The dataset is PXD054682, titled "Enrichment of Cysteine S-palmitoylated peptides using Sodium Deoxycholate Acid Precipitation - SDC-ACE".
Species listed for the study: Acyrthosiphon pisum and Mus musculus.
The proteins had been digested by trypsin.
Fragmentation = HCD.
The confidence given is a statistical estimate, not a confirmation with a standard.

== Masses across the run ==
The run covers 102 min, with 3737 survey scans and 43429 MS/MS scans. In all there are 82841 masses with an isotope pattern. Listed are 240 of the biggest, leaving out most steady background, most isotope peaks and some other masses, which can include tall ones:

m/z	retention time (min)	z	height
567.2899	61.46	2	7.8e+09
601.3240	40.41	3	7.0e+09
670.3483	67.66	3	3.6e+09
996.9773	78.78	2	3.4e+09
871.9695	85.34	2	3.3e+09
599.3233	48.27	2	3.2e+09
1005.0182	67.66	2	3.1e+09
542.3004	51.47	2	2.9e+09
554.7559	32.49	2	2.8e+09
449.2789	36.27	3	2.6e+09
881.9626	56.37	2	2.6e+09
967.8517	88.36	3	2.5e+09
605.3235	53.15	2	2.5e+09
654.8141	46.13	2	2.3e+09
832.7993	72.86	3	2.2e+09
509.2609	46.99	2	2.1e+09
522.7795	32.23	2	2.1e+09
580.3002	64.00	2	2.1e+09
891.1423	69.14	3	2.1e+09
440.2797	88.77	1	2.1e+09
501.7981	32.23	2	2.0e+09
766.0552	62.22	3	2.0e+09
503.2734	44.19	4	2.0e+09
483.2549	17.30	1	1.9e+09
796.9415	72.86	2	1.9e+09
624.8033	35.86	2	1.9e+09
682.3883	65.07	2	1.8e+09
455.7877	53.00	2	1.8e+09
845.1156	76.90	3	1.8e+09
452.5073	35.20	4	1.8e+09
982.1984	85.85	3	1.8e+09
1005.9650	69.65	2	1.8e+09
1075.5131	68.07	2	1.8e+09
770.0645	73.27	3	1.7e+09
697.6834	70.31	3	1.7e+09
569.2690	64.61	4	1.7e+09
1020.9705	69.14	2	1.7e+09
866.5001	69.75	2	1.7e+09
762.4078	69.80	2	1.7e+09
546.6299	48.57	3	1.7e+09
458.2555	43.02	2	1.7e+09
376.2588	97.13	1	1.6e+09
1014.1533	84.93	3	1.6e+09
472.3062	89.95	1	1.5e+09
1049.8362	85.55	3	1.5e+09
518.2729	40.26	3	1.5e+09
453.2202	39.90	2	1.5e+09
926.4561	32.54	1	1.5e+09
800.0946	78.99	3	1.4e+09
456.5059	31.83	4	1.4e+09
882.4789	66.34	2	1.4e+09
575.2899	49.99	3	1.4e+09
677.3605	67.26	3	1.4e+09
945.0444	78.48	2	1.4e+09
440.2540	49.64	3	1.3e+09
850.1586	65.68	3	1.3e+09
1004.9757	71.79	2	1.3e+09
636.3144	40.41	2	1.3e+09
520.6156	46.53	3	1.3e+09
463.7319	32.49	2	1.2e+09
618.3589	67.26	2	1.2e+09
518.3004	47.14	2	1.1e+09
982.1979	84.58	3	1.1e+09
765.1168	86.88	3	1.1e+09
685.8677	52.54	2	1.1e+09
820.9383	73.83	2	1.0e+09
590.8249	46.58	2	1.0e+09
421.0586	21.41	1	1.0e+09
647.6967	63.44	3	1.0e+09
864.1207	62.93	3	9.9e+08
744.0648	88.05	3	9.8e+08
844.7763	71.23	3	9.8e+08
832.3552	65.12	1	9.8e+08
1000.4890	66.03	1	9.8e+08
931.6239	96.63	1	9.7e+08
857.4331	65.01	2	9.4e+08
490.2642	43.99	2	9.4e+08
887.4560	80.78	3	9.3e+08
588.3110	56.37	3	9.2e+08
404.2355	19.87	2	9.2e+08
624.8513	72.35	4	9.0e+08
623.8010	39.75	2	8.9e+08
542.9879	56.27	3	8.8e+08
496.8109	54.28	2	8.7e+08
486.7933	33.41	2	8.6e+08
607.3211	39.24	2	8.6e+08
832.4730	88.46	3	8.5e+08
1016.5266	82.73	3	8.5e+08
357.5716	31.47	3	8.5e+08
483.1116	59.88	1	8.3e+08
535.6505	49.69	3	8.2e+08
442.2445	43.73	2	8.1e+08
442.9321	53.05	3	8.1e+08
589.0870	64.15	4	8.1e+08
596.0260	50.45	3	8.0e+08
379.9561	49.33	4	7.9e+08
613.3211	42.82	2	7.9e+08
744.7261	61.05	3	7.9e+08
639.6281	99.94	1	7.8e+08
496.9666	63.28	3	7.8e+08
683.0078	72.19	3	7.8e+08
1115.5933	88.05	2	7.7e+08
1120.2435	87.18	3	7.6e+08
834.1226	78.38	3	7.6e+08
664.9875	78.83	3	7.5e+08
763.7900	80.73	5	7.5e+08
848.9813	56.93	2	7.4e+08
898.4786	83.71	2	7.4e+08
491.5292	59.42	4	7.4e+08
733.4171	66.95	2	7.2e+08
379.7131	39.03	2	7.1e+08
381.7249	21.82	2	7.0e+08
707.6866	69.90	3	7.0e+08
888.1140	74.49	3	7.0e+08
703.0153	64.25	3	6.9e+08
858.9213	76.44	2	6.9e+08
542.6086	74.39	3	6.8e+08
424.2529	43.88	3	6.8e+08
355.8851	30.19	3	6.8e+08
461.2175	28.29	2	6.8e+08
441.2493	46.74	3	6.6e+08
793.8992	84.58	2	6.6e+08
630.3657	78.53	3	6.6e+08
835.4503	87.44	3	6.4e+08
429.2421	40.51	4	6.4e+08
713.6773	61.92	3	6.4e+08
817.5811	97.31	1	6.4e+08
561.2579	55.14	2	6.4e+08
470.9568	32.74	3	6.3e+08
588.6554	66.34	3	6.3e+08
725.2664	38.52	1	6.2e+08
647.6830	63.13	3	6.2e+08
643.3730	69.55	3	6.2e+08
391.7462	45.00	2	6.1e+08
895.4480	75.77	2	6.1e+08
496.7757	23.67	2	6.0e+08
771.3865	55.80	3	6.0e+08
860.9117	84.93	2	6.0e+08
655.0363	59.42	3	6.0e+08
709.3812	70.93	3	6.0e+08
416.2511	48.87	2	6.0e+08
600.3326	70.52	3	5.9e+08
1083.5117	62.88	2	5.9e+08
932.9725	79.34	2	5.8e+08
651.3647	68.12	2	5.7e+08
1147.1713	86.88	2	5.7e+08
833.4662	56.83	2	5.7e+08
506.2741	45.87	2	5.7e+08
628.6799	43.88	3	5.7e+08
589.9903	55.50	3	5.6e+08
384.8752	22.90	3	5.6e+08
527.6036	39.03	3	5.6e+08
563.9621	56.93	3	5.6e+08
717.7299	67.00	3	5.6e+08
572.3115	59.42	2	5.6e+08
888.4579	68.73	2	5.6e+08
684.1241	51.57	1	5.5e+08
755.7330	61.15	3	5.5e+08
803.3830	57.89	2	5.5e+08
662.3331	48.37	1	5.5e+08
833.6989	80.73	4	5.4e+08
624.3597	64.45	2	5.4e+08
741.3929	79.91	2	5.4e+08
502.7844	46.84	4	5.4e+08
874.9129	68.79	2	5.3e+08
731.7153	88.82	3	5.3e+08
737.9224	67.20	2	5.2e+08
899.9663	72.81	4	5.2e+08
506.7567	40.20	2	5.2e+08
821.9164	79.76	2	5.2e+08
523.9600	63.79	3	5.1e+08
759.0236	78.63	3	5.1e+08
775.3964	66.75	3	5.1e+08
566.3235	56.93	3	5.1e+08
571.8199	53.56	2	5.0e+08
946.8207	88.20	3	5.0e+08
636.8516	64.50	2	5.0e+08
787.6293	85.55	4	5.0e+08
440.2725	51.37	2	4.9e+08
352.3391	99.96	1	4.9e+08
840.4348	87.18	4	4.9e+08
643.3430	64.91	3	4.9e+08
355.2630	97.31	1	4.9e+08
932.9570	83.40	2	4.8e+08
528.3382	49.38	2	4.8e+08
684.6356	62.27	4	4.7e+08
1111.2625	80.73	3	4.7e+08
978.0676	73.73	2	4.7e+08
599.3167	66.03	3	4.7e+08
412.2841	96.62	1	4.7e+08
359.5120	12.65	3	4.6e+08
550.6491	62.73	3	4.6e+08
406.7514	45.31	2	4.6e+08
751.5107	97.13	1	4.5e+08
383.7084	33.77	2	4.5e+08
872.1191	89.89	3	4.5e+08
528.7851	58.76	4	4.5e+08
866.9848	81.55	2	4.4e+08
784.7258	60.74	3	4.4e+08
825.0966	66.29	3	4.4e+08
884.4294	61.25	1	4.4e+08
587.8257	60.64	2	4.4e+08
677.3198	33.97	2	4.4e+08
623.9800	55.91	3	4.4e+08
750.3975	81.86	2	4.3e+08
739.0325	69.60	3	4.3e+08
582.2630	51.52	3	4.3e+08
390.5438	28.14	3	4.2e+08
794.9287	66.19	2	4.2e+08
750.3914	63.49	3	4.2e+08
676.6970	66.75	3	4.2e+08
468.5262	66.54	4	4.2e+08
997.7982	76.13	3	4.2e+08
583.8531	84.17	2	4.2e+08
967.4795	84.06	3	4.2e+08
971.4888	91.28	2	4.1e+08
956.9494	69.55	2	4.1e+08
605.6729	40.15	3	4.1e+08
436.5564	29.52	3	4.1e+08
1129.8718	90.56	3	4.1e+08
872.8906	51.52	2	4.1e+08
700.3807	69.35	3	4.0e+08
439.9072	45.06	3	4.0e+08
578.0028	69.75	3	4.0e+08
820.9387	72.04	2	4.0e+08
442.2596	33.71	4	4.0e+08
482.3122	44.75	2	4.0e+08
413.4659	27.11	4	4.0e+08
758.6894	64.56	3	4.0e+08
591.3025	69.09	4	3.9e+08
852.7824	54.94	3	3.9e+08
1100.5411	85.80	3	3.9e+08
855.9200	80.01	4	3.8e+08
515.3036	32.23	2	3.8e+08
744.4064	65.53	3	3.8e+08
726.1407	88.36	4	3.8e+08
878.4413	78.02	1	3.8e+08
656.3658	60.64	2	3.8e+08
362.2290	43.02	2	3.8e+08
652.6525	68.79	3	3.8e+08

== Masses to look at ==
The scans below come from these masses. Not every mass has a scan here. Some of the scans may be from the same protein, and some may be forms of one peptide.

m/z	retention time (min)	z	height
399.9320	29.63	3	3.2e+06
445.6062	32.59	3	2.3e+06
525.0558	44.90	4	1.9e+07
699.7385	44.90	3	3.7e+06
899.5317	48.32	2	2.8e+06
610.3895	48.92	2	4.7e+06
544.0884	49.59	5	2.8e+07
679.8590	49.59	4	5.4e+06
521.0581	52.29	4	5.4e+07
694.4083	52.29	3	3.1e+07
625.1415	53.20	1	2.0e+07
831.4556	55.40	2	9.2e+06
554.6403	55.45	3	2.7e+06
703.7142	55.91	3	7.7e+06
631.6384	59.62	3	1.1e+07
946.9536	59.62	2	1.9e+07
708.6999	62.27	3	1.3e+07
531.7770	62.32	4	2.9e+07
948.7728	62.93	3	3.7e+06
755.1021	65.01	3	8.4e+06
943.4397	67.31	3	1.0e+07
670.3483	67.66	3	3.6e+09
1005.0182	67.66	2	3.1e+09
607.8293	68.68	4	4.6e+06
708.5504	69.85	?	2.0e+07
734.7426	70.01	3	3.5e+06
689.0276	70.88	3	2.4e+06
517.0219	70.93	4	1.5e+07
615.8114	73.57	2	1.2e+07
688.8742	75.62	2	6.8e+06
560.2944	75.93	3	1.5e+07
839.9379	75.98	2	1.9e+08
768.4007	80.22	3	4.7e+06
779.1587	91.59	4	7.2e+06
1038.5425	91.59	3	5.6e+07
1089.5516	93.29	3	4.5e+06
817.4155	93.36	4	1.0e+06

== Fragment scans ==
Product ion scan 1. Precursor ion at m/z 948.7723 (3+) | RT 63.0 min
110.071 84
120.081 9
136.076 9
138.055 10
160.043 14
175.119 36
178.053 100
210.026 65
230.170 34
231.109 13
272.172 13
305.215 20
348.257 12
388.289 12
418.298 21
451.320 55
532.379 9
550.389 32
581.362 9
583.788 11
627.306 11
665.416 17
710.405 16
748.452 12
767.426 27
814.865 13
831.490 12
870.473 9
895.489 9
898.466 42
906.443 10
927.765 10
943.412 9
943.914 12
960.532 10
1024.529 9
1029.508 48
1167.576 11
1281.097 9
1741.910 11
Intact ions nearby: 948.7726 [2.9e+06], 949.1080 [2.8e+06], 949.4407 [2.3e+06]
Ion assignments:
110.071  imm H
451.320  y1
1029.508  b6
898.466  b5
550.389  y2
767.426  b4
418.298  b1
305.215  whole tag
665.416  y3
710.405  b3
814.865  b11²⁺
748.452  y4-CH4SO
943.914  b13²⁺+i
583.788  b7²⁺
627.306  b8²⁺
532.379  y2-H2O
1024.529  y6-CH4SO
136.076  imm Y
870.473  a5
895.489  y5-CH4SO
581.362  b2
943.412  b13²⁺
Top hit: [+304.2071]-IYEGMMHSSC[+57.0215]QQEM[+15.9949]M[+15.9949]DVK[+304.2071] 99%
Source protein: Acyl-protein thioesterase 1 (Lypla1, P97823)

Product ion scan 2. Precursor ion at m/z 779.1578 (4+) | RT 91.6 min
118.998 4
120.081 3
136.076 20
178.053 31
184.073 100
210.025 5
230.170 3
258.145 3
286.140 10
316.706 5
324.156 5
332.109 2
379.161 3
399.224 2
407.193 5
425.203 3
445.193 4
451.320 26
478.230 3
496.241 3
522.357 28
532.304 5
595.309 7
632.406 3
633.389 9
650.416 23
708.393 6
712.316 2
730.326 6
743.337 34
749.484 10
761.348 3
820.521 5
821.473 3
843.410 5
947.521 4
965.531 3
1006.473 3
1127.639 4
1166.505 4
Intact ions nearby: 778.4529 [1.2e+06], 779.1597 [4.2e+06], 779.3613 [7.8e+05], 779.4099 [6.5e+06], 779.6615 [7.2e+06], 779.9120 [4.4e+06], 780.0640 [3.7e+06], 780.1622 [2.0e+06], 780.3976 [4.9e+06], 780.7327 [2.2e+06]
Ion assignments:
522.357  y2
451.320  y1
650.416  y3
136.076  imm Y
286.140  b3
749.484  y4
633.389  y3-NH3
595.309  int PPETAV
730.326  b7
324.156  int PPE
820.521  y5
843.410  b8
1166.505  b10
1127.639  y8
445.193  int LSDE
425.203  int PPET
496.241  int PPETA
379.161  int GSYA
1006.473  b9
632.406  y3-H2O
258.145  a3
712.316  b7-H2O
399.224  b4
332.109  int SDE
Top hit: DGILSDEIYC[+57.0215]PPETAVLLGSYAVQAK[+304.2071] 90%
Source protein: Ezrin (Ezr, P26040)

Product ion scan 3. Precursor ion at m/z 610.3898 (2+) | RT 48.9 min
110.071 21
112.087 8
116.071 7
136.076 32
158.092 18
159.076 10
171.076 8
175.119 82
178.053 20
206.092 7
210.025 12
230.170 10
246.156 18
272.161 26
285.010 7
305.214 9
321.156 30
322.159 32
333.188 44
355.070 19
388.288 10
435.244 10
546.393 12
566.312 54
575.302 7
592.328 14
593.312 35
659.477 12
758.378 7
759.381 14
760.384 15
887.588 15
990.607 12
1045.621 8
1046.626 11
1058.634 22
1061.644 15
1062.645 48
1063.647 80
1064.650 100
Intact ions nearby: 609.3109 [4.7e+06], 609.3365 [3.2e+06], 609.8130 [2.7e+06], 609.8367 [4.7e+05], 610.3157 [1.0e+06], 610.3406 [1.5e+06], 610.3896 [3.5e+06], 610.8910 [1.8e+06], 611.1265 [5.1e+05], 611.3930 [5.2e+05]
Ion assignments:
175.119  y1
333.188  y3
158.092  y1-NH3
246.156  y2
887.588  b5
546.393  b2
659.477  b3
305.214  whole tag
112.087  imm R-NH3
Top hit: K[+304.2071]LILDSAR 40%; [+304.2071]-KLILDSAR 35%
The fragments leave the site open.
Source protein: Transketolase (Tkt, P40142), if the peptide is right

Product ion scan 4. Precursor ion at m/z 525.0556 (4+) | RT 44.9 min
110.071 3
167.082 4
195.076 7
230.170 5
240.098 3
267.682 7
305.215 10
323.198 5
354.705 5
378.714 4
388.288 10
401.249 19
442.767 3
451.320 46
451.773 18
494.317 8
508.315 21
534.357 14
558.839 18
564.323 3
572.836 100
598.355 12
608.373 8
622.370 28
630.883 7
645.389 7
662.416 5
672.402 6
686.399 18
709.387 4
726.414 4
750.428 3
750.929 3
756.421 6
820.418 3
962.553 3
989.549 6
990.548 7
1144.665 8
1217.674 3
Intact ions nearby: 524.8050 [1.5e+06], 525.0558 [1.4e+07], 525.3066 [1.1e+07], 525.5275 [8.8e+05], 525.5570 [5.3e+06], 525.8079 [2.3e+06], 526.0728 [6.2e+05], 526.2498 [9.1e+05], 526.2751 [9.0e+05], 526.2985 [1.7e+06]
Ion assignments:
572.836  b7²⁺
451.320  y1
622.370  b8²⁺
508.315  b6²⁺
401.249  b4²⁺
686.399  b9²⁺
451.773  b5²⁺
534.357  y2-CH4SO
598.355  y2
305.215  whole tag
1144.665  b7
645.389  int K[+304.2071]PD
662.416  y3-CH4SO
726.414  y3
709.387  y3-NH3
750.929  b10²⁺+i
442.767  b5-H2O²⁺
564.323  b7-NH3²⁺
750.428  b10²⁺
Top hit: RK[+304.2071]PDTIEVQQM[+15.9949]K[+304.2071] 99%
Source protein: Ezrin (Ezr, P26040) (or a close relative)

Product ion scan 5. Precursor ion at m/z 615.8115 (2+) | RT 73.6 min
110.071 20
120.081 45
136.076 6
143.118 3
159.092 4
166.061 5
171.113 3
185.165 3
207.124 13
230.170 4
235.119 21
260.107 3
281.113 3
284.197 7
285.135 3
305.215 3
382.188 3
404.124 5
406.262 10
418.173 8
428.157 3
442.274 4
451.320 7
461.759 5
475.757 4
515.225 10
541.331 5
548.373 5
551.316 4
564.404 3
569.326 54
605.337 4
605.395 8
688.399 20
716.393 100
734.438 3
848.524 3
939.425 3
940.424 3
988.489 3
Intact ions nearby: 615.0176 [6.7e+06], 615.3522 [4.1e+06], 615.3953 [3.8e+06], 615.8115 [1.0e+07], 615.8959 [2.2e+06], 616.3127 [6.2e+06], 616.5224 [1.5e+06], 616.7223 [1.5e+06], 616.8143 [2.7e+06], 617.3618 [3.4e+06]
Ion assignments:
716.393  b3
569.326  b2
120.081  imm F
235.119  int PH
110.071  imm H
688.399  a3
207.124  int PH-CO
406.262  b1
515.225  y4
418.173  y3
136.076  imm Y
541.331  a2
475.757  b5²⁺
551.316  b2-H2O
305.215  whole tag
285.135  int HF
382.188  int FPH
281.113  y2
Top hit: [+304.2071]-TYFPHFD 95%
Source protein: Hemoglobin subunit alpha (Hba, P01942) (or a close relative)

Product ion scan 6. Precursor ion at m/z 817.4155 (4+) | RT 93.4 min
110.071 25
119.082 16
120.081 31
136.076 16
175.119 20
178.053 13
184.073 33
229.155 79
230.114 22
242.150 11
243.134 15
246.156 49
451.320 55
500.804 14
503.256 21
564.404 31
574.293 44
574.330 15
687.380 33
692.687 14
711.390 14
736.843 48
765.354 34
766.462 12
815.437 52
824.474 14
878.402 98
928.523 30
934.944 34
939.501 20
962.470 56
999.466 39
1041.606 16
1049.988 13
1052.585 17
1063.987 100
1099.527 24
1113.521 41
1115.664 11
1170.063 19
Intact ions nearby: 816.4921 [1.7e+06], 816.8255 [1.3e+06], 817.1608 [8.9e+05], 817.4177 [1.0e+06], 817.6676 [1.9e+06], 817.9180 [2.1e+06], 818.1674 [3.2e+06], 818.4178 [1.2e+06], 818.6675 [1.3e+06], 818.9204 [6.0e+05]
Ion assignments:
1063.987  b15²⁺
878.402  b12²⁺
815.437  y8
246.156  y2
736.843  b9²⁺
574.293  y6
1113.521  b16²⁺
999.466  b14²⁺
934.944  b13²⁺
765.354  b10²⁺
687.380  y7
120.081  imm F
928.523  y9
503.256  y5
175.119  y1
1170.063  b17²⁺
1041.606  y10
243.134  int EL
242.150  int IQ
Top hit: [+304.2071]-SFC[+57.0215]ERFPEDGPELEEVLIQLAAADAR 99%
Source protein: Dipeptidyl peptidase 3 (Dpp3, Q99KK7)

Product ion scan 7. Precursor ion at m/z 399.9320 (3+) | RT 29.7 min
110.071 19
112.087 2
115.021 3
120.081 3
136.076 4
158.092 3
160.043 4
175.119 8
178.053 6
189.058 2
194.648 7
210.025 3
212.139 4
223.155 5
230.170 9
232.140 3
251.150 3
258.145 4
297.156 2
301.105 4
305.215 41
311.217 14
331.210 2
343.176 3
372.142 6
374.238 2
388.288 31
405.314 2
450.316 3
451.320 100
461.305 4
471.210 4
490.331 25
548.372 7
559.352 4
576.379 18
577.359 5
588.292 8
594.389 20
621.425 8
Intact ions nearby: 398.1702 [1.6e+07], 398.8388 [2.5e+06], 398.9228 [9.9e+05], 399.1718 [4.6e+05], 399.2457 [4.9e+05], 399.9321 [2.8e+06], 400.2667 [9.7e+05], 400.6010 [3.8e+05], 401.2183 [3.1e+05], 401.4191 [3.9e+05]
Ion assignments: none made
Top hit: unidentified

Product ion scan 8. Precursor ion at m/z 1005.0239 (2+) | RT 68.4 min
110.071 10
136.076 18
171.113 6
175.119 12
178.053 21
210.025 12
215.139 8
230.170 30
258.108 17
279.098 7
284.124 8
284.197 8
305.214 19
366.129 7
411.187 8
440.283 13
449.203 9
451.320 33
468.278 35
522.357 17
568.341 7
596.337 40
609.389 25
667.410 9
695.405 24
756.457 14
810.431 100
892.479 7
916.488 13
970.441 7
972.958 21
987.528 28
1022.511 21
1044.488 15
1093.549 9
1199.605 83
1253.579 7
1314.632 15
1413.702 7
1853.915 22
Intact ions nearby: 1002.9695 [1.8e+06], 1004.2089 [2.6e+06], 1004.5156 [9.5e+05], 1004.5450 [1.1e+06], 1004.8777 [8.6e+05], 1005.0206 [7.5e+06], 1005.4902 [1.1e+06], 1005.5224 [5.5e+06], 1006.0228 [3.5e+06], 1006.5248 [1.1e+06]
Ion assignments:
810.431  b4
1199.605  y8
596.337  b2
468.278  b1
451.320  y1
987.528  y6
609.389  y3
695.405  b3
1022.511  b6
305.214  whole tag
136.076  imm Y
522.357  y2
1314.632  y9
756.457  y4
916.488  y5
440.283  a1
667.410  a3
1093.549  b7
284.124  int PDA
568.341  a2
1253.579  b8
1413.702  y10
Top hit: [+304.2071]-YQVDPDAC[+57.0215]FSAK[+304.2071] 99%
Source protein: Non-selective voltage-gated ion channel VDAC1 (Vdac1, Q60932)

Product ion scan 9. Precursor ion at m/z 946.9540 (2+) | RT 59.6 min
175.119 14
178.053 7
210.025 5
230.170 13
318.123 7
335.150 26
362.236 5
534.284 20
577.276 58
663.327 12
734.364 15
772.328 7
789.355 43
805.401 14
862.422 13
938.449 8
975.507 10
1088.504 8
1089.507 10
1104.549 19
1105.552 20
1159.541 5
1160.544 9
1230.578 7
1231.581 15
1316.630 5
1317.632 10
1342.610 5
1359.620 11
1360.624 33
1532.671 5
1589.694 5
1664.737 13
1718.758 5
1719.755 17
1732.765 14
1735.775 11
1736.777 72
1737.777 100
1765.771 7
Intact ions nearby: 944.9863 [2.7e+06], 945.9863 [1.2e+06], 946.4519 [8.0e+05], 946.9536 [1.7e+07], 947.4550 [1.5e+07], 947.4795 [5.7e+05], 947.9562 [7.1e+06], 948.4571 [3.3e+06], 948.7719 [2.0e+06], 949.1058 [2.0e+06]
Ion assignments:
577.276  y4
789.355  y6
335.150  y2
1105.552  b9+i
534.284  b3
1104.549  b9
734.364  b5
175.119  y1
805.401  b6
862.422  b7
663.327  b4
1359.620  y12
975.507  b8
1088.504  y9
318.123  y2-NH3
1230.578  y11
772.328  y6-NH3
1159.541  y10
1316.630  b11
362.236  b1
Top hit: [+304.2071]-GGDEAAGLEPDLEC[+57.0215]R 99%
Source protein: Alanine--tRNA ligase, cytoplasmic (Aars1, Q8BGQ7)

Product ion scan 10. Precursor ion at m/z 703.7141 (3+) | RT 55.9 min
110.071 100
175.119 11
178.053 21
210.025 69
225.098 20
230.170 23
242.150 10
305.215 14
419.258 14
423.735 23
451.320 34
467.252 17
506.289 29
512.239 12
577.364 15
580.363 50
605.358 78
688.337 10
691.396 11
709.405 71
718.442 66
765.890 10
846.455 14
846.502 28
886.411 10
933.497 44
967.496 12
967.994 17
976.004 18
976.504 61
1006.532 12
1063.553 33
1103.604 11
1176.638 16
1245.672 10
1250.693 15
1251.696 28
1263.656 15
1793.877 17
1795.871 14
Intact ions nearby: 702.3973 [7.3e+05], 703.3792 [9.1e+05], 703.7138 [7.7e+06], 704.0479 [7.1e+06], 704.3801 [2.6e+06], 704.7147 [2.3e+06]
Ion assignments:
110.071  imm H
605.358  b3
709.405  y3
718.442  b4
580.363  y2
933.497  y5
451.320  y1
1063.553  b7
506.289  b2
846.502  b5
423.735  y4²⁺
225.098  int SH
467.252  y5²⁺
1176.638  b8
577.364  a3
305.215  whole tag
419.258  b1
1006.532  b6
691.396  y3-H2O
1103.604  y7
242.150  int LQ
Top hit: [+304.2071]-NSVLQC[+57.0215]GISHEEK[+304.2071] 99%
Source protein: AMP deaminase 1 (Ampd1, Q3V1D3)

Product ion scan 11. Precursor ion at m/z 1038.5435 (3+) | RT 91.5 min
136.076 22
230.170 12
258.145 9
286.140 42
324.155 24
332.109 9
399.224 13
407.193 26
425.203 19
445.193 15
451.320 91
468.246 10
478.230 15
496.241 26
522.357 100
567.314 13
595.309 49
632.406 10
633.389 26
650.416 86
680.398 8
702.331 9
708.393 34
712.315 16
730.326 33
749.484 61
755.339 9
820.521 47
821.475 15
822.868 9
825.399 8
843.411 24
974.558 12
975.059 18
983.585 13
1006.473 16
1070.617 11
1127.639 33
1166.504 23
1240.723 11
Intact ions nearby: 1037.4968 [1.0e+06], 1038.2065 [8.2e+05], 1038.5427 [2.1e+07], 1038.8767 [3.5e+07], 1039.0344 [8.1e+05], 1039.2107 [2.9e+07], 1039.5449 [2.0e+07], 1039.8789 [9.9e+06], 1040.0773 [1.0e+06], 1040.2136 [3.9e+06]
The same neutral mass as scan 2, at another charge and at about the same time. Recurring here: that scan's b9, b10, y1, y2, y3, y4, y5 and y8.
Ion assignments:
522.357  y2
451.320  y1
650.416  y3
749.484  y4
595.309  int PPETAV
820.521  y5
286.140  b3
1127.639  y8
730.326  b7
496.241  int PPETA
633.389  y3-NH3
843.411  b8
324.155  int PPE
1166.504  b10
136.076  imm Y
425.203  int PPET
975.059  y16²⁺+i
1006.473  b9
712.315  b7-H2O
445.193  int LSDE
983.585  y6
399.224  b4
974.558  y16²⁺
1070.617  y7
1240.723  y9
632.406  y3-H2O
468.246  b5-H2O
702.331  a7
258.145  a3
332.109  int SDE
825.399  b8-H2O
Top hit: DGILSDEIYC[+57.0215]PPETAVLLGSYAVQAK[+304.2071] 99%
Source protein: Ezrin (Ezr, P26040)

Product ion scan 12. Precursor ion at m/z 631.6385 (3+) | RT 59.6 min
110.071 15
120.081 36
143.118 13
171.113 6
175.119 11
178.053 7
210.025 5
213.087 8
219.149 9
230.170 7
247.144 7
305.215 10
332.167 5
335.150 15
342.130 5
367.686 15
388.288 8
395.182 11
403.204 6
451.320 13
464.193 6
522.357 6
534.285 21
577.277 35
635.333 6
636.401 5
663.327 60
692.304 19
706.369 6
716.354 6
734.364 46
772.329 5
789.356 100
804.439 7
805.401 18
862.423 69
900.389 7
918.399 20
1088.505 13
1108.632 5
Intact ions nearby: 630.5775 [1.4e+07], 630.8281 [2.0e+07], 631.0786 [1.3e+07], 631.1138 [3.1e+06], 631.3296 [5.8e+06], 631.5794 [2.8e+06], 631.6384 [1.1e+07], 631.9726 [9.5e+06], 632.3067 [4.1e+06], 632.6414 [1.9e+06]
Same neutral mass as scan 9, at another charge and at about the same time. The peaks in common include scan 9's b5, b6, b7, y1, y2, y4, y6 and y9.
Ion assignments:
789.356  y6
862.423  b7
663.327  b4
734.364  b5
577.277  y4
534.285  b3
918.399  y7
692.304  y5
805.401  b6
335.150  y2
143.118  int GL-CO
1088.505  y9
175.119  y1
395.182  y6²⁺
305.215  whole tag
213.087  int PD
900.389  y7-H2O
464.193  y3
706.369  a5
171.113  int GL
716.354  b5-H2O
635.333  a4
772.329  y6-NH3
342.130  int EPD
Top hit: [+304.2071]-GGDEAAGLEPDLEC[+57.0215]R 99%
Source protein: Alanine--tRNA ligase, cytoplasmic (Aars1, Q8BGQ7)

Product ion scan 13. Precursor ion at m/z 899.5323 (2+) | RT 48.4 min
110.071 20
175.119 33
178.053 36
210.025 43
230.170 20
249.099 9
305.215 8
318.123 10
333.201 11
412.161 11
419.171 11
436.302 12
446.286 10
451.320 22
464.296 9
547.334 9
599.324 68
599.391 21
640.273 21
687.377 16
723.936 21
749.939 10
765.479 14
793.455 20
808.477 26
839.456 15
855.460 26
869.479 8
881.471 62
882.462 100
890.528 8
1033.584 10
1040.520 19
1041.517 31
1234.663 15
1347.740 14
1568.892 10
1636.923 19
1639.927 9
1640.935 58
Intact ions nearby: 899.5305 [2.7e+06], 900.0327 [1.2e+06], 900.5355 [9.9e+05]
Ion assignments:
451.320  y1
599.391  y5²⁺
793.455  y9²⁺
1234.663  b9
1347.740  b10
765.479  y4
1033.584  b7
749.939  y8²⁺
890.528  p-H2O²⁺
305.215  whole tag
Top hit: VLSGEDK[+304.2071]SNIK[+304.2071] 99%
Source protein: Hemoglobin subunit alpha (Hba, P01942) (or a close relative)

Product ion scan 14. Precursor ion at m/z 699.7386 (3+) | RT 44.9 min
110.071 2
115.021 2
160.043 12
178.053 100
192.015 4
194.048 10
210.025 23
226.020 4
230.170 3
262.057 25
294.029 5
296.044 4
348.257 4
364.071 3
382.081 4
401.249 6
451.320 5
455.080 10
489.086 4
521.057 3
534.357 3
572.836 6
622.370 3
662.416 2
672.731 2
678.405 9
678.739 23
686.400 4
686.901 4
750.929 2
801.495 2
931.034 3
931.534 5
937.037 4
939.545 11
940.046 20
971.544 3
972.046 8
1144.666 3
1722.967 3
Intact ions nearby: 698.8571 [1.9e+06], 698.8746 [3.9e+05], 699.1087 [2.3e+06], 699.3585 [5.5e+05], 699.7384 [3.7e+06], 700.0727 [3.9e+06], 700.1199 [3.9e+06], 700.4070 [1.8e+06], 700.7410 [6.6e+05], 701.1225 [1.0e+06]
The same neutral mass as scan 4, in a different charge state and at about the same time. Recurring here: scan 4's b4²⁺, b7, b7²⁺, b8²⁺, b9²⁺ and y1.
Ion assignments:
678.405  p-CH4SO³⁺
572.836  b7²⁺
401.249  b4²⁺
451.320  y1
686.901  b9²⁺+i
686.400  b9²⁺
1144.666  b7
534.357  y2-CH4SO
622.370  b8²⁺
662.416  y3-CH4SO
801.495  b4
Top hit: RK[+304.2071]PDTIEVQQM[+15.9949]K[+304.2071] 80%
Source protein: Ezrin (Ezr, P26040) (or a close relative), if the peptide is right

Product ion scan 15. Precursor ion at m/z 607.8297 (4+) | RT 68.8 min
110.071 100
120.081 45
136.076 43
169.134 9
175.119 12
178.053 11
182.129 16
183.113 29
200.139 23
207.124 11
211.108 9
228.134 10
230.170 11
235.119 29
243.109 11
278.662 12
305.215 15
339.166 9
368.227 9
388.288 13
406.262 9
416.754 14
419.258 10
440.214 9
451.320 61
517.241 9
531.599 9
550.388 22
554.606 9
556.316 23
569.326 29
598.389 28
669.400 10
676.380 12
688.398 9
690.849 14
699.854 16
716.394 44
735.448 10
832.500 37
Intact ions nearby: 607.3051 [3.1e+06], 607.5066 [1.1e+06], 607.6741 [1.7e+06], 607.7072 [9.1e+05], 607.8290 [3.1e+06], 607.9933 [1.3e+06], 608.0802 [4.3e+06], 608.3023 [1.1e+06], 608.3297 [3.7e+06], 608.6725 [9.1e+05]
Against scan 5, the neutral mass is about 1197.68 Da heavier. The peaks in common include scan 5's b1, b2 and b3.
Ion assignments:
110.071  imm H
451.320  y1
120.081  imm F
716.394  b3
136.076  imm Y
569.326  b2
235.119  int PH
200.139  int QV-CO
550.388  y2
699.854  b9²⁺
305.215  whole tag
690.849  b9-H2O²⁺
207.124  int PH-CO
228.134  int QV
688.398  a3
531.599  b11³⁺
406.262  b1
Top hit: [+304.2071]-TYFPHFDVSHGSAQVK[+304.2071] 90%
Source protein: Hemoglobin subunit alpha (Hba, P01942) (or a close relative)

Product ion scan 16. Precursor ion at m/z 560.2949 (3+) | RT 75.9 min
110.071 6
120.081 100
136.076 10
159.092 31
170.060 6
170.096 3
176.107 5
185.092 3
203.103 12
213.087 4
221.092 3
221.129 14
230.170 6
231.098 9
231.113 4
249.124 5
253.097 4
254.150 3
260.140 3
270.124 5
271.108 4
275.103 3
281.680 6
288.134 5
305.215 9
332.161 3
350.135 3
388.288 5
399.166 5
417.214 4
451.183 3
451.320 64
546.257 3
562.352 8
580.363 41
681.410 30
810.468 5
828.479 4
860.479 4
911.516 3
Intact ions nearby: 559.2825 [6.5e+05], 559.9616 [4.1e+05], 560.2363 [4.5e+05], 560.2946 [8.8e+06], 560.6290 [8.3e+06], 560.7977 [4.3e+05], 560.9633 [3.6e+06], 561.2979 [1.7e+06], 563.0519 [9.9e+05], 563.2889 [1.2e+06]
Ion assignments:
120.081  imm F
451.320  y1
580.363  y2
159.092  imm W
681.410  y3
221.129  int TF-CO
203.103  int TE-CO
136.076  imm Y
231.098  int TE
305.215  whole tag
562.352  y2-H2O
281.680  y2-H2O²⁺
810.468  y4-H2O
249.124  int TF
399.166  b3-H2O
270.124  b2-H2O
288.134  b2
231.113  int TF-H2O
828.479  y4
213.087  int TE-H2O
911.516  y5-H2O
350.135  int EYG
260.140  a2
451.183  int TEYG
221.092  int YG
Top hit: WTEYGLTFTEK[+304.2071] 99%
Source protein: Non-selective voltage-gated ion channel VDAC1 (Vdac1, Q60932)

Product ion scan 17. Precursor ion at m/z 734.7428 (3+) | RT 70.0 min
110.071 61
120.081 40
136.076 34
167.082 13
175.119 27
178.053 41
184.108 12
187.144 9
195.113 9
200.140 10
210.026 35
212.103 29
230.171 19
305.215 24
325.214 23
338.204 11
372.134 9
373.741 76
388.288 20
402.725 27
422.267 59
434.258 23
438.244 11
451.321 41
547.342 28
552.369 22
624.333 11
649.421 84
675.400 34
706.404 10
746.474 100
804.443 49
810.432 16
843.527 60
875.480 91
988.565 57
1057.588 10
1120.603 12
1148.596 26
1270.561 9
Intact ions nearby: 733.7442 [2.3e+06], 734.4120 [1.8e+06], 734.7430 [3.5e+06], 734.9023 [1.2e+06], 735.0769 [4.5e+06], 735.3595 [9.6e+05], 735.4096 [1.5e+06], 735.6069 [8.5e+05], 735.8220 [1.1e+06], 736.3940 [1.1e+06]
Ion assignments:
746.474  y4
875.480  b5
649.421  y3
373.741  y4²⁺
843.527  y5
422.267  y5²⁺
988.565  b6
804.443  b4
451.321  y1
675.400  b3
212.103  int PN
547.342  b2
1148.596  b7
305.215  whole tag
434.258  b1
325.214  y3²⁺
552.369  y2
1120.603  a7
184.108  int PN-CO
195.113  int PP
372.134  int C[+57.0215]PN
Top hit: [+304.2071]-ELQEALC[+57.0215]PNPPPTK[+304.2071] 99%
Source protein: Huntingtin-associated protein 1 (Hap1, O35668)

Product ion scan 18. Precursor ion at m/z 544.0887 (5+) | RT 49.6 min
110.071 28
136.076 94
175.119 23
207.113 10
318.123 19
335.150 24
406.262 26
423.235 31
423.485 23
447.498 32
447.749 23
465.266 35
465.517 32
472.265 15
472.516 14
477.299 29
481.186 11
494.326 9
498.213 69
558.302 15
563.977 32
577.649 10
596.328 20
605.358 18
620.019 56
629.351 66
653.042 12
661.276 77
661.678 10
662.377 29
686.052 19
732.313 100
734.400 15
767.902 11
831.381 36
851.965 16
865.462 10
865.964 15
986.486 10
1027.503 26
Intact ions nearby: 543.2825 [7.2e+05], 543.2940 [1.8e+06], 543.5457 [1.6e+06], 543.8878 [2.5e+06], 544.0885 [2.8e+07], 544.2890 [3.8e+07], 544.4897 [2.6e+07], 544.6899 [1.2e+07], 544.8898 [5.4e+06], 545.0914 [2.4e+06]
Ion assignments:
732.313  y5
136.076  imm Y
661.276  y4
498.213  y3
629.351  b11³⁺
831.381  y6
563.977  b9³⁺
477.299  b2
662.377  b12³⁺
110.071  imm H
406.262  b1
1027.503  y8
335.150  y2
175.119  y1
596.328  b10³⁺
686.052  b13³⁺
318.123  y2-NH3
605.358  b3
734.400  b4
865.964  y11²⁺
481.186  y3-NH3
661.678  y13³⁺
986.486  b6
577.649  y11³⁺
Top hit: [+304.2071]-TAQEHDK[+304.2071]RDPVVAYYC[+57.0215]R 99%
Source protein: Vacuolar protein sorting-associated protein VTA1 homolog (Vta1, Q9CR26)

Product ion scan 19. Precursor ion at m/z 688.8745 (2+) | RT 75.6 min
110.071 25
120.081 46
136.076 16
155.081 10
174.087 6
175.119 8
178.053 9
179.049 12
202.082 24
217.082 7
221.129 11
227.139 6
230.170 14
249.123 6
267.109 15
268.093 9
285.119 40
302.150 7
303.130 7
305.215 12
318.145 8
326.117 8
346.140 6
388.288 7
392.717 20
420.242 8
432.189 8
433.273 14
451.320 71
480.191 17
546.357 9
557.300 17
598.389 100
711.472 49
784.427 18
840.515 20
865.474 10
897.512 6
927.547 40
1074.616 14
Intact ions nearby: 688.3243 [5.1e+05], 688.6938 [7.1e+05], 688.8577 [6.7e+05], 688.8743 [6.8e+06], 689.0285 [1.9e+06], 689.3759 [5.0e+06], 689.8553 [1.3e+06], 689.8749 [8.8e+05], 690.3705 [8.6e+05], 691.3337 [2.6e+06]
Ion assignments:
598.389  y2
451.320  y1
711.472  y3
120.081  imm F
927.547  y5
285.119  b3-H2O
202.082  b2
840.515  y4
1074.616  y6
305.215  whole tag
221.129  int TF-CO
432.189  b4-H2O
303.130  b3
217.082  int SE
174.087  a2
249.123  int TF
Top hit: NSTFSELFK[+304.2071] 99%
Source protein: Transketolase (Tkt, P40142)

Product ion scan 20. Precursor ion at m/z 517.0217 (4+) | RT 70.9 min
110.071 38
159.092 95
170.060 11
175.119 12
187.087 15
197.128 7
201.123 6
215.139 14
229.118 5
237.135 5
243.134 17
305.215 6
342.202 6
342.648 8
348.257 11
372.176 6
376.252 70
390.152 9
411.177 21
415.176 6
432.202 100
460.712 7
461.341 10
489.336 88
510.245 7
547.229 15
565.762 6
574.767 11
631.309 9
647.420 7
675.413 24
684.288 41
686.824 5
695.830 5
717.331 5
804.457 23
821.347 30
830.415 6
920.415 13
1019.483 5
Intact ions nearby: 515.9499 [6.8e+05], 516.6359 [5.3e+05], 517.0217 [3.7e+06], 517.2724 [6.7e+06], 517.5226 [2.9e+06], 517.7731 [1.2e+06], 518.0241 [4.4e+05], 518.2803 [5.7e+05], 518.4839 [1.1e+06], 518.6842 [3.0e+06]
Ion assignments:
432.202  y3
159.092  imm W
489.336  b2
376.252  b1
684.288  y5
110.071  imm H
821.347  y6
675.413  b3
804.457  b4
411.177  y6²⁺
243.134  int EI
547.229  y4
215.139  int EI-CO
920.415  y7
175.119  y1
574.767  y9²⁺
348.257  a1
461.341  a2
631.309  y10²⁺
390.152  int HHD
342.648  y5²⁺
647.420  a3
510.245  y8²⁺
460.712  y7²⁺
565.762  y9-H2O²⁺
305.215  whole tag
415.176  y3-NH3
201.123  int EV-CO
342.202  int IEV
372.176  int EIE
229.118  int EV
695.830  y11²⁺
237.135  int VH
1019.483  y8
686.824  y11-H2O²⁺
Top hit: [+304.2071]-ALWEIEVVHHDPC[+57.0215]R 99%
Source protein: Inositol 1,4,5-trisphosphate-gated calcium channel ITPR2 (Itpr2, Q9Z329)

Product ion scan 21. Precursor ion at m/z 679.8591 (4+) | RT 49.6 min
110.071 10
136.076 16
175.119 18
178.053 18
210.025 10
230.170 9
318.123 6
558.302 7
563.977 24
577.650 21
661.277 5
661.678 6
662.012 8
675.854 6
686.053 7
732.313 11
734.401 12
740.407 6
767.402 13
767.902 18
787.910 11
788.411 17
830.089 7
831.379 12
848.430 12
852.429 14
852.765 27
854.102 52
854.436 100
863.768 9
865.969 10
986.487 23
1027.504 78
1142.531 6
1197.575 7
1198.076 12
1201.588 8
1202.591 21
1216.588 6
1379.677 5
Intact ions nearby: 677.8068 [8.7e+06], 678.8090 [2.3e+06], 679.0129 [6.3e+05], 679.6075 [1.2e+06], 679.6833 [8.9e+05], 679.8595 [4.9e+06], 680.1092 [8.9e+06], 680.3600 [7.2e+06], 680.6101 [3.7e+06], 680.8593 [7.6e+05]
The same neutral mass as scan 18, in a different charge state and at about the same time. Recurring here: that scan's y1, y4, y5, y6, y8, y11²⁺, y11³⁺ and y13³⁺.
Ion assignments:
854.436  b5-NH3
1027.504  y8
563.977  b9³⁺
986.487  b6
577.650  y11³⁺
175.119  y1
136.076  imm Y
831.379  y6
734.401  b4
732.313  y5
110.071  imm H
865.969  y11²⁺
662.012  y13³⁺+i
686.053  b13³⁺
1142.531  y9
661.678  y13³⁺
318.123  y2-NH3
740.407  b14³⁺
661.277  y4
Top hit: [+304.2071]-TAQEHDK[+304.2071]RDPVVAYYC[+57.0215]R 99%
Source protein: Vacuolar protein sorting-associated protein VTA1 homolog (Vta1, Q9CR26)

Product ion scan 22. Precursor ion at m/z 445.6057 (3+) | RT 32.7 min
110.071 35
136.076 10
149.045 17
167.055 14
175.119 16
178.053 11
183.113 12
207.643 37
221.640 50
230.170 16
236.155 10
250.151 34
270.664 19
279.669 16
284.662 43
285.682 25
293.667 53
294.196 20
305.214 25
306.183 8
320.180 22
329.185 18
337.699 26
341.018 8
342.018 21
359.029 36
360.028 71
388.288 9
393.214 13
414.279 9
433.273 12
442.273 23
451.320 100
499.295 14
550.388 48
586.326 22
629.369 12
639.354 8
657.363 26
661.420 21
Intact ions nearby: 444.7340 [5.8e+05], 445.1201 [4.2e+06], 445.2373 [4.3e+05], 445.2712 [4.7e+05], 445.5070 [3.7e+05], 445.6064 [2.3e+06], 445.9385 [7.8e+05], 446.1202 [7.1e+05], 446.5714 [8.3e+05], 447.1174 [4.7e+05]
Ion assignments:
451.320  y1
293.667  b3²⁺
221.640  b1²⁺
550.388  y2
284.662  b3-H2O²⁺
110.071  imm H
250.151  b2²⁺
657.363  b4
305.214  whole tag
442.273  b1
586.326  b3
320.180  b4-H2O²⁺
661.420  y3-NH3
329.185  b4²⁺
499.295  b2
393.214  b5²⁺
629.369  a4
414.279  a1
639.354  b4-H2O
Top hit: [+304.2071]-HGSAQVK[+304.2071] 99%
Source protein: Hemoglobin subunit alpha (Hba, P01942) (or a close relative)

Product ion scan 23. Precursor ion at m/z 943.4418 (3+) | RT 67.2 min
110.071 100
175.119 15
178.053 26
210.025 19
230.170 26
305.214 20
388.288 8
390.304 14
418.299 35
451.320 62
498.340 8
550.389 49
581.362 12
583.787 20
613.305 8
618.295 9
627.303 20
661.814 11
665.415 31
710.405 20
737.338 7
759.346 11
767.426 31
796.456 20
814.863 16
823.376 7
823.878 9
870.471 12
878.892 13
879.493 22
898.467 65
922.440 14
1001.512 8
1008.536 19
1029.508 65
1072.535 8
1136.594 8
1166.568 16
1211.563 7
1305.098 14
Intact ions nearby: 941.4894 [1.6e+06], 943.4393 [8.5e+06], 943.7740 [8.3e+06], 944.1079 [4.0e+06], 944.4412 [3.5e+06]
Compared with scan 1, this peptide measures about 15.99 Da lighter. The peaks in common include scan 1's b5, b6, b7²⁺, b8²⁺, b11²⁺, y1, y2 and y3.
Ion assignments:
110.071  imm H
1029.508  b6
898.467  b5
451.320  y1
550.389  y2
418.299  b1
767.426  b4
665.415  y3
879.493  y5-CH4SO
305.214  whole tag
627.303  b8²⁺
796.456  y4
583.787  b7²⁺
710.405  b3
1008.536  y6-CH4SO
1166.568  b7
814.863  b11²⁺
390.304  a1
878.892  b12²⁺
581.362  b2
870.471  a5
661.814  b9-H2O²⁺
618.295  b8-H2O²⁺
1001.512  a6
1136.594  y7-CH4SO
1072.535  y6
Top hit: [+304.2071]-IYEGMMHSSC[+57.0215]QQEM[+15.9949]MDVK[+304.2071] 90%; [+304.2071]-IYEGMMHSSC[+57.0215]QQEMM[+15.9949]DVK[+304.2071] 5%
The fragments leave the site open.
Source protein: Acyl-protein thioesterase 1 (Lypla1, P97823)

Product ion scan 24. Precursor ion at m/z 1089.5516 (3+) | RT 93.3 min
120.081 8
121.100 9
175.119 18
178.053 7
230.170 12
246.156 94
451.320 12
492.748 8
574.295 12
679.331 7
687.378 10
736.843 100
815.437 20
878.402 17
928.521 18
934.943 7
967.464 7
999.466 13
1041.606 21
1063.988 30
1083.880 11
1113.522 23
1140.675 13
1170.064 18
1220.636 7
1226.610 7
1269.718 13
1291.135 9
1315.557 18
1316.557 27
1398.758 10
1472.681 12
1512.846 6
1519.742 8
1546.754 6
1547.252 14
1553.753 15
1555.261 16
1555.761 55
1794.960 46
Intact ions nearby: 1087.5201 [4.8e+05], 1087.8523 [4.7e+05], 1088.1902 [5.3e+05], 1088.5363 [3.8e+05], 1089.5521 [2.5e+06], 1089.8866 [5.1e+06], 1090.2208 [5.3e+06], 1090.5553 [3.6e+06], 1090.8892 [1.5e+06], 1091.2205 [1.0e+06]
The same neutral mass as scan 6, in a different charge state and at about the same time. Recurring here: scan 6's b17²⁺, y1, y2, y6, y7, y8, y9 and y10.
Ion assignments:
736.843  b9²⁺
246.156  y2
1794.960  y17
1063.988  b15²⁺
1113.522  b16²⁺
1041.606  y10
815.437  y8
175.119  y1
928.521  y9
1170.064  b17²⁺
878.402  b12²⁺
1547.252  b25²⁺+i
999.466  b14²⁺
1269.718  y12
1140.675  y11
1472.681  b9
574.295  y6
1083.880  p-NH3³⁺
687.378  y7
1398.758  y13
492.748  b5²⁺
120.081  imm F
679.331  b8²⁺
934.943  b13²⁺
967.464  b5-NH3
1226.610  b18²⁺
1546.754  b25²⁺
Top hit: [+304.2071]-SFC[+57.0215]ERFPEDGPELEEVLIQLAAADAR 98%
Source protein: Dipeptidyl peptidase 3 (Dpp3, Q99KK7)

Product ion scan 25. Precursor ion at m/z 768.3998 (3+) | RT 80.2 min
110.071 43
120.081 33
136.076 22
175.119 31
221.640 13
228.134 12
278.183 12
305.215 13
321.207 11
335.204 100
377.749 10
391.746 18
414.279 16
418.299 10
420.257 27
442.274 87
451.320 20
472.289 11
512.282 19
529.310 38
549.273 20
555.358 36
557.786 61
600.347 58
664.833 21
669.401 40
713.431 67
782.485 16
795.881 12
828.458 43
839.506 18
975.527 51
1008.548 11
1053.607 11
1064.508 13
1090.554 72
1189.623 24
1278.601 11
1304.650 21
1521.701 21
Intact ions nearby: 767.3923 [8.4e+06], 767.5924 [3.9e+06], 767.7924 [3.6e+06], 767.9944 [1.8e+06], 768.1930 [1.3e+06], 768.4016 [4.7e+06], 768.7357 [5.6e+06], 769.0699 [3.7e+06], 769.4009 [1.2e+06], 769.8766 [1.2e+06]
Ion assignments:
335.204  b3²⁺
442.274  b1
1090.554  y10
713.431  y7
557.786  b7²⁺
600.347  y6
975.527  y9
828.458  y8
110.071  imm H
669.401  b3
529.310  y5
555.358  b2
120.081  imm F
175.119  y1
420.257  b5²⁺
1189.623  y11
1521.701  y14
664.833  b9²⁺
1304.650  y12
549.273  b7-NH3²⁺
512.282  y5-NH3
391.746  b4²⁺
839.506  b5
414.279  a1
782.485  b4
305.215  whole tag
221.640  b1²⁺
795.881  b11²⁺
228.134  y4-NH3²⁺
278.183  b2²⁺
472.289  y4
Top hit: [+304.2071]-HINLGC[+57.0215]DVDFDIAGPSIR 99%
Source protein: Non-selective voltage-gated ion channel VDAC1 (Vdac1, Q60932)

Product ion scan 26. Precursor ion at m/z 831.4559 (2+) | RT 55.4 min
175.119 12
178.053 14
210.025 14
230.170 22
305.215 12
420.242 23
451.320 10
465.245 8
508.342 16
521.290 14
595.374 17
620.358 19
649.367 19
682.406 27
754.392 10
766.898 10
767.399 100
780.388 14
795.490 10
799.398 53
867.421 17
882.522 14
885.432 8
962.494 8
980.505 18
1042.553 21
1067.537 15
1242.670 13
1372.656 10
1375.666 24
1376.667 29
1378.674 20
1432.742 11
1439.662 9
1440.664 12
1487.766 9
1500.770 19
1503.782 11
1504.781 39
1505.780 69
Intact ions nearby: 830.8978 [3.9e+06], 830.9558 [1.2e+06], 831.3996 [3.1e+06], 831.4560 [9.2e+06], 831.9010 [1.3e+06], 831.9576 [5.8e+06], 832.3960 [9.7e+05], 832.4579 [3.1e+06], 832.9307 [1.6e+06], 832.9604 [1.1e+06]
Ion assignments:
682.406  y4
420.242  b1
1042.553  y7
620.358  b3
980.505  b6
595.374  y3
867.421  b5
508.342  y2
1067.537  b7
521.290  b2
882.522  y6
780.388  b4
1242.670  y9
305.215  whole tag
795.490  y5
451.320  y1
962.494  b6-H2O
Top hit: [+304.2071]-DTVC[+57.0215]SLSSGK[+304.2071] 99%
Source protein: Phospholipase A-2-activating protein (Plaa, P27612)

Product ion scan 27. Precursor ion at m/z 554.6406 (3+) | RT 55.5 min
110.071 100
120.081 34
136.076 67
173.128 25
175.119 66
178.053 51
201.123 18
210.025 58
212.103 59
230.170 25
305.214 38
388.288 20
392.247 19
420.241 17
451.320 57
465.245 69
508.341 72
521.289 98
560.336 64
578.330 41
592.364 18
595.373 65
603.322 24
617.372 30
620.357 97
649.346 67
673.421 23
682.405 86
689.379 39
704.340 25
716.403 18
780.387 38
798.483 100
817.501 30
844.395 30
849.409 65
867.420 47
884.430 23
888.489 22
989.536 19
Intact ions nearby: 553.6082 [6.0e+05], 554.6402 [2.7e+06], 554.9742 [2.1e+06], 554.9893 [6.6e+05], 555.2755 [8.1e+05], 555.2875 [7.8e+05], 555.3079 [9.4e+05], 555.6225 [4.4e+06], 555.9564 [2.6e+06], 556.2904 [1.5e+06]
Same neutral mass as scan 26, at another charge and at about the same time. Shared peaks include scan 26's b2, b3, b4, b5, y1, y2, y3 and y4.
Ion assignments:
521.289  b2
620.357  b3
682.405  y4
508.341  y2
849.409  b5-H2O
595.373  y3
451.320  y1
867.420  b5
305.214  whole tag
780.387  b4
392.247  a1
592.364  a3
420.241  b1
Top hit: [+304.2071]-DTVC[+57.0215]SLSSGK[+304.2071] 99%
Source protein: Phospholipase A-2-activating protein (Plaa, P27612)

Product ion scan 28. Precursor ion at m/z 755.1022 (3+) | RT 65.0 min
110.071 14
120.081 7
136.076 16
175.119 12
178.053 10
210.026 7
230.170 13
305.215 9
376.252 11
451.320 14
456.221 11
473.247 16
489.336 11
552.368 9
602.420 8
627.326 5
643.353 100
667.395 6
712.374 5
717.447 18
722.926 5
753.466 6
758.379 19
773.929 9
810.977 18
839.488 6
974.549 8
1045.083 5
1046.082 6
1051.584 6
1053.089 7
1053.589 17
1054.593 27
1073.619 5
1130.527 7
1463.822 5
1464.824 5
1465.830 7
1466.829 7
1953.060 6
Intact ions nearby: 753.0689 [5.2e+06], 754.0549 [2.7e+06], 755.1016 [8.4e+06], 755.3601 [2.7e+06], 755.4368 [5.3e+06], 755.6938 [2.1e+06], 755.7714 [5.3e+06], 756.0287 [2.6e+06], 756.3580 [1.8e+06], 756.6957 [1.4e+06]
Ion assignments:
643.353  y6
758.379  y7
717.447  b4
810.977  b9²⁺
473.247  y4
175.119  y1
376.252  b1
489.336  b2
456.221  y4-NH3
305.215  whole tag
773.929  y11²⁺
602.420  b3
974.549  b6
839.488  b10²⁺
753.466  b8²⁺
1073.619  b7
Top hit: [+304.2071]-ALIDQEVK[+304.2071]N[+0.9840]GIPSNR 99%
Source protein: Acyl-protein thioesterase 1 (Lypla1, P97823)

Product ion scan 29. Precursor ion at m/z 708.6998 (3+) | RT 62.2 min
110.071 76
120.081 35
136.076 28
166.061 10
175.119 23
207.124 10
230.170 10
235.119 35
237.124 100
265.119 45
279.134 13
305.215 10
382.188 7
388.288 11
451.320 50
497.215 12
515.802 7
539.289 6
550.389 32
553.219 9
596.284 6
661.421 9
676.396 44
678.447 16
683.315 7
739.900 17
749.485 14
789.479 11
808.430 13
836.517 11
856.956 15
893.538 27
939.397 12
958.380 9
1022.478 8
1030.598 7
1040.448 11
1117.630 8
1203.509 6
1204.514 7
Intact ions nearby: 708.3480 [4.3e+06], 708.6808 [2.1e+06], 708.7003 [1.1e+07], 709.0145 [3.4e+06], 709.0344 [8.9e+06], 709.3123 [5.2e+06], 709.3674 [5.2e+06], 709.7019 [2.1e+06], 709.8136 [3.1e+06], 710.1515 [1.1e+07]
Compared with scan 15, this peptide measures about 304.21 Da lighter. Recurring here: scan 15's y1 and y2. Moved by the same mass: scan 15's b2 to 265.119.
Ion assignments:
237.124  a2
110.071  imm H
451.320  y1
265.119  b2
120.081  imm F
235.119  int PH
550.389  y2
136.076  imm Y
893.538  y6
739.900  y11²⁺
678.447  y3
856.956  y13²⁺
749.485  y4
808.430  y12²⁺
497.215  int PHFD
836.517  y5
305.215  whole tag
207.124  int PH-CO
661.421  y3-NH3
1117.630  y8
382.188  int FPH
1030.598  y7
683.315  int PHFDVS
515.802  y7²⁺
596.284  int PHFDV
Top hit: TYFPHFDVSHGSAQVK[+304.2071] 99%
Source protein: Hemoglobin subunit alpha (Hba, P01942) (or a close relative)

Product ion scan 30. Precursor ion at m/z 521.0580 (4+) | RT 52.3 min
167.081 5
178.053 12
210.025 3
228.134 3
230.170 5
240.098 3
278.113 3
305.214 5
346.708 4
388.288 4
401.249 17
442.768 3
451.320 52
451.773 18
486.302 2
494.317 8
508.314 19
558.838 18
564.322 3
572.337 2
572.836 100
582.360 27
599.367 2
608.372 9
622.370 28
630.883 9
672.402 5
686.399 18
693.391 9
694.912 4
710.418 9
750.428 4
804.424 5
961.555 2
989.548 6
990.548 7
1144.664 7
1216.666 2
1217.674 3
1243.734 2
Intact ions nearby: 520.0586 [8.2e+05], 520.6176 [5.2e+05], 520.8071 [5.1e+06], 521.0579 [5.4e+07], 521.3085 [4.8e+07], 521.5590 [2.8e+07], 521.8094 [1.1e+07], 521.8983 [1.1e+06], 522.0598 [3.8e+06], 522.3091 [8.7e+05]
Compared with scan 4, this peptide measures about 15.99 Da lighter. Recurring here: scan 4's b5²⁺, b6²⁺, b7, b7²⁺, b8²⁺, b9²⁺, b10²⁺ and y1. Moved by the same mass: scan 4's y2 to 582.360, y3 to 710.418.
Ion assignments:
572.836  b7²⁺
451.320  y1
622.370  b8²⁺
582.360  y2
508.314  b6²⁺
686.399  b9²⁺
451.773  b5²⁺
401.249  b4²⁺
710.418  y3
693.391  y3-NH3
1144.664  b7
305.214  whole tag
750.428  b10²⁺
442.768  b5-H2O²⁺
564.322  b7-NH3²⁺
228.134  int VQ
1243.734  b8
Top hit: RK[+304.2071]PDTIEVQQMK[+304.2071] 99%
Source protein: Ezrin (Ezr, P26040) (or a close relative)

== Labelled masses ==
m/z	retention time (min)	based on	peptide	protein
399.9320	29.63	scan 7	unknown	-
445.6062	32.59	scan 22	[+304.2071]-HGSAQVK[+304.2071]	Hba (or a close relative)
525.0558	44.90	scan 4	RK[+304.2071]PDTIEVQQM[+15.9949]K[+304.2071]	Ezr (or a close relative)
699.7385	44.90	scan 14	RK[+304.2071]PDTIEVQQM[+15.9949]K[+304.2071] (uncertain)	Ezr (or a close relative), if the peptide is right
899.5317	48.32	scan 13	VLSGEDK[+304.2071]SNIK[+304.2071]	Hba (or a close relative)
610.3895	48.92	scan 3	K[+304.2071]LILDSAR (only a guess)	Tkt, if the peptide is right
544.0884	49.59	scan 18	[+304.2071]-TAQEHDK[+304.2071]RDPVVAYYC[+57.0215]R	Vta1
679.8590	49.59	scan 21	[+304.2071]-TAQEHDK[+304.2071]RDPVVAYYC[+57.0215]R	Vta1
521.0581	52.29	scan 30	RK[+304.2071]PDTIEVQQMK[+304.2071]	Ezr (or a close relative)
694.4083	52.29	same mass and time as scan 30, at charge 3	RK[+304.2071]PDTIEVQQMK[+304.2071]	Ezr (or a close relative)
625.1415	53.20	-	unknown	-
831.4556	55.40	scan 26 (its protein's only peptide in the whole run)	[+304.2071]-DTVC[+57.0215]SLSSGK[+304.2071]	Plaa (rests on one peptide)
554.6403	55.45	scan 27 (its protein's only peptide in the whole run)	[+304.2071]-DTVC[+57.0215]SLSSGK[+304.2071]	Plaa (rests on one peptide)
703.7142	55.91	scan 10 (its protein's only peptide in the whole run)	[+304.2071]-NSVLQC[+57.0215]GISHEEK[+304.2071]	Ampd1 (rests on one peptide)
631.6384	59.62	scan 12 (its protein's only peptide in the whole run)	[+304.2071]-GGDEAAGLEPDLEC[+57.0215]R	Aars1 (rests on one peptide)
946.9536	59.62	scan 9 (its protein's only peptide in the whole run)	[+304.2071]-GGDEAAGLEPDLEC[+57.0215]R	Aars1 (rests on one peptide)
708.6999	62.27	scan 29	TYFPHFDVSHGSAQVK[+304.2071]	Hba (or a close relative)
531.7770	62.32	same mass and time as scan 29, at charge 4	TYFPHFDVSHGSAQVK[+304.2071]	Hba (or a close relative)
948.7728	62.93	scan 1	[+304.2071]-IYEGMMHSSC[+57.0215]QQEM[+15.9949]M[+15.9949]DVK[+304.2071]	Lypla1
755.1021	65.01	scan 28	[+304.2071]-ALIDQEVK[+304.2071]N[+0.9840]GIPSNR	Lypla1
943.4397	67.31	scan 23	[+304.2071]-IYEGMMHSSC[+57.0215]QQEM[+15.9949]MDVK[+304.2071] (site uncertain)	Lypla1
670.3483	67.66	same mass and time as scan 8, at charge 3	[+304.2071]-YQVDPDAC[+57.0215]FSAK[+304.2071]	Vdac1
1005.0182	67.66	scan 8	[+304.2071]-YQVDPDAC[+57.0215]FSAK[+304.2071]	Vdac1
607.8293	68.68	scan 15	[+304.2071]-TYFPHFDVSHGSAQVK[+304.2071]	Hba (or a close relative)
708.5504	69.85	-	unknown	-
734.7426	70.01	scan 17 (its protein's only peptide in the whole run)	[+304.2071]-ELQEALC[+57.0215]PNPPPTK[+304.2071]	Hap1 (rests on one peptide)
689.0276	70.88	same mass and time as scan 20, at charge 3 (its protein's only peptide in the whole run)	[+304.2071]-ALWEIEVVHHDPC[+57.0215]R	Itpr2 (rests on one peptide)
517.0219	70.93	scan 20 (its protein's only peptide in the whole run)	[+304.2071]-ALWEIEVVHHDPC[+57.0215]R	Itpr2 (rests on one peptide)
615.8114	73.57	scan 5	[+304.2071]-TYFPHFD	Hba (or a close relative)
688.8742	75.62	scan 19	NSTFSELFK[+304.2071]	Tkt
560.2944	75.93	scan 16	WTEYGLTFTEK[+304.2071]	Vdac1
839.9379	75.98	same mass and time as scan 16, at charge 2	WTEYGLTFTEK[+304.2071]	Vdac1
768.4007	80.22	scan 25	[+304.2071]-HINLGC[+57.0215]DVDFDIAGPSIR	Vdac1
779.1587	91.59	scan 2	DGILSDEIYC[+57.0215]PPETAVLLGSYAVQAK[+304.2071]	Ezr
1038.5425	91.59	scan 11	DGILSDEIYC[+57.0215]PPETAVLLGSYAVQAK[+304.2071]	Ezr
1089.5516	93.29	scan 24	[+304.2071]-SFC[+57.0215]ERFPEDGPELEEVLIQLAAADAR	Dpp3
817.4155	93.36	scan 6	[+304.2071]-SFC[+57.0215]ERFPEDGPELEEVLIQLAAADAR	Dpp3

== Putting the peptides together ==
- Scans 1, 23 and 28: 2 peptides of Acyl-protein thioesterase 1 (Lypla1, P97823). These scans cover residues 98-112 and 202-219 of its 230 residues.
- Scans 2, 4, 11 and 30: 2 peptides of Ezrin (Ezr, P26040). These scans cover residues 108-133 and 295-306 of its 586 residues. 1 of the peptides could also come from a close relative. Scan 14 may belong here too.
- Scans 5, 13, 15, 22 and 29: 4 peptides of Hemoglobin subunit alpha (Hba, P01942). These scans cover residues 2-12 and 42-57 of its 142 residues. 1 of the peptides could also come from a close relative.
- Scans 8, 16 and 25: 3 peptides of Non-selective voltage-gated ion channel VDAC1 (Vdac1, Q60932). These scans cover residues 77-87, 135-152 and 238-249 of its 296 residues.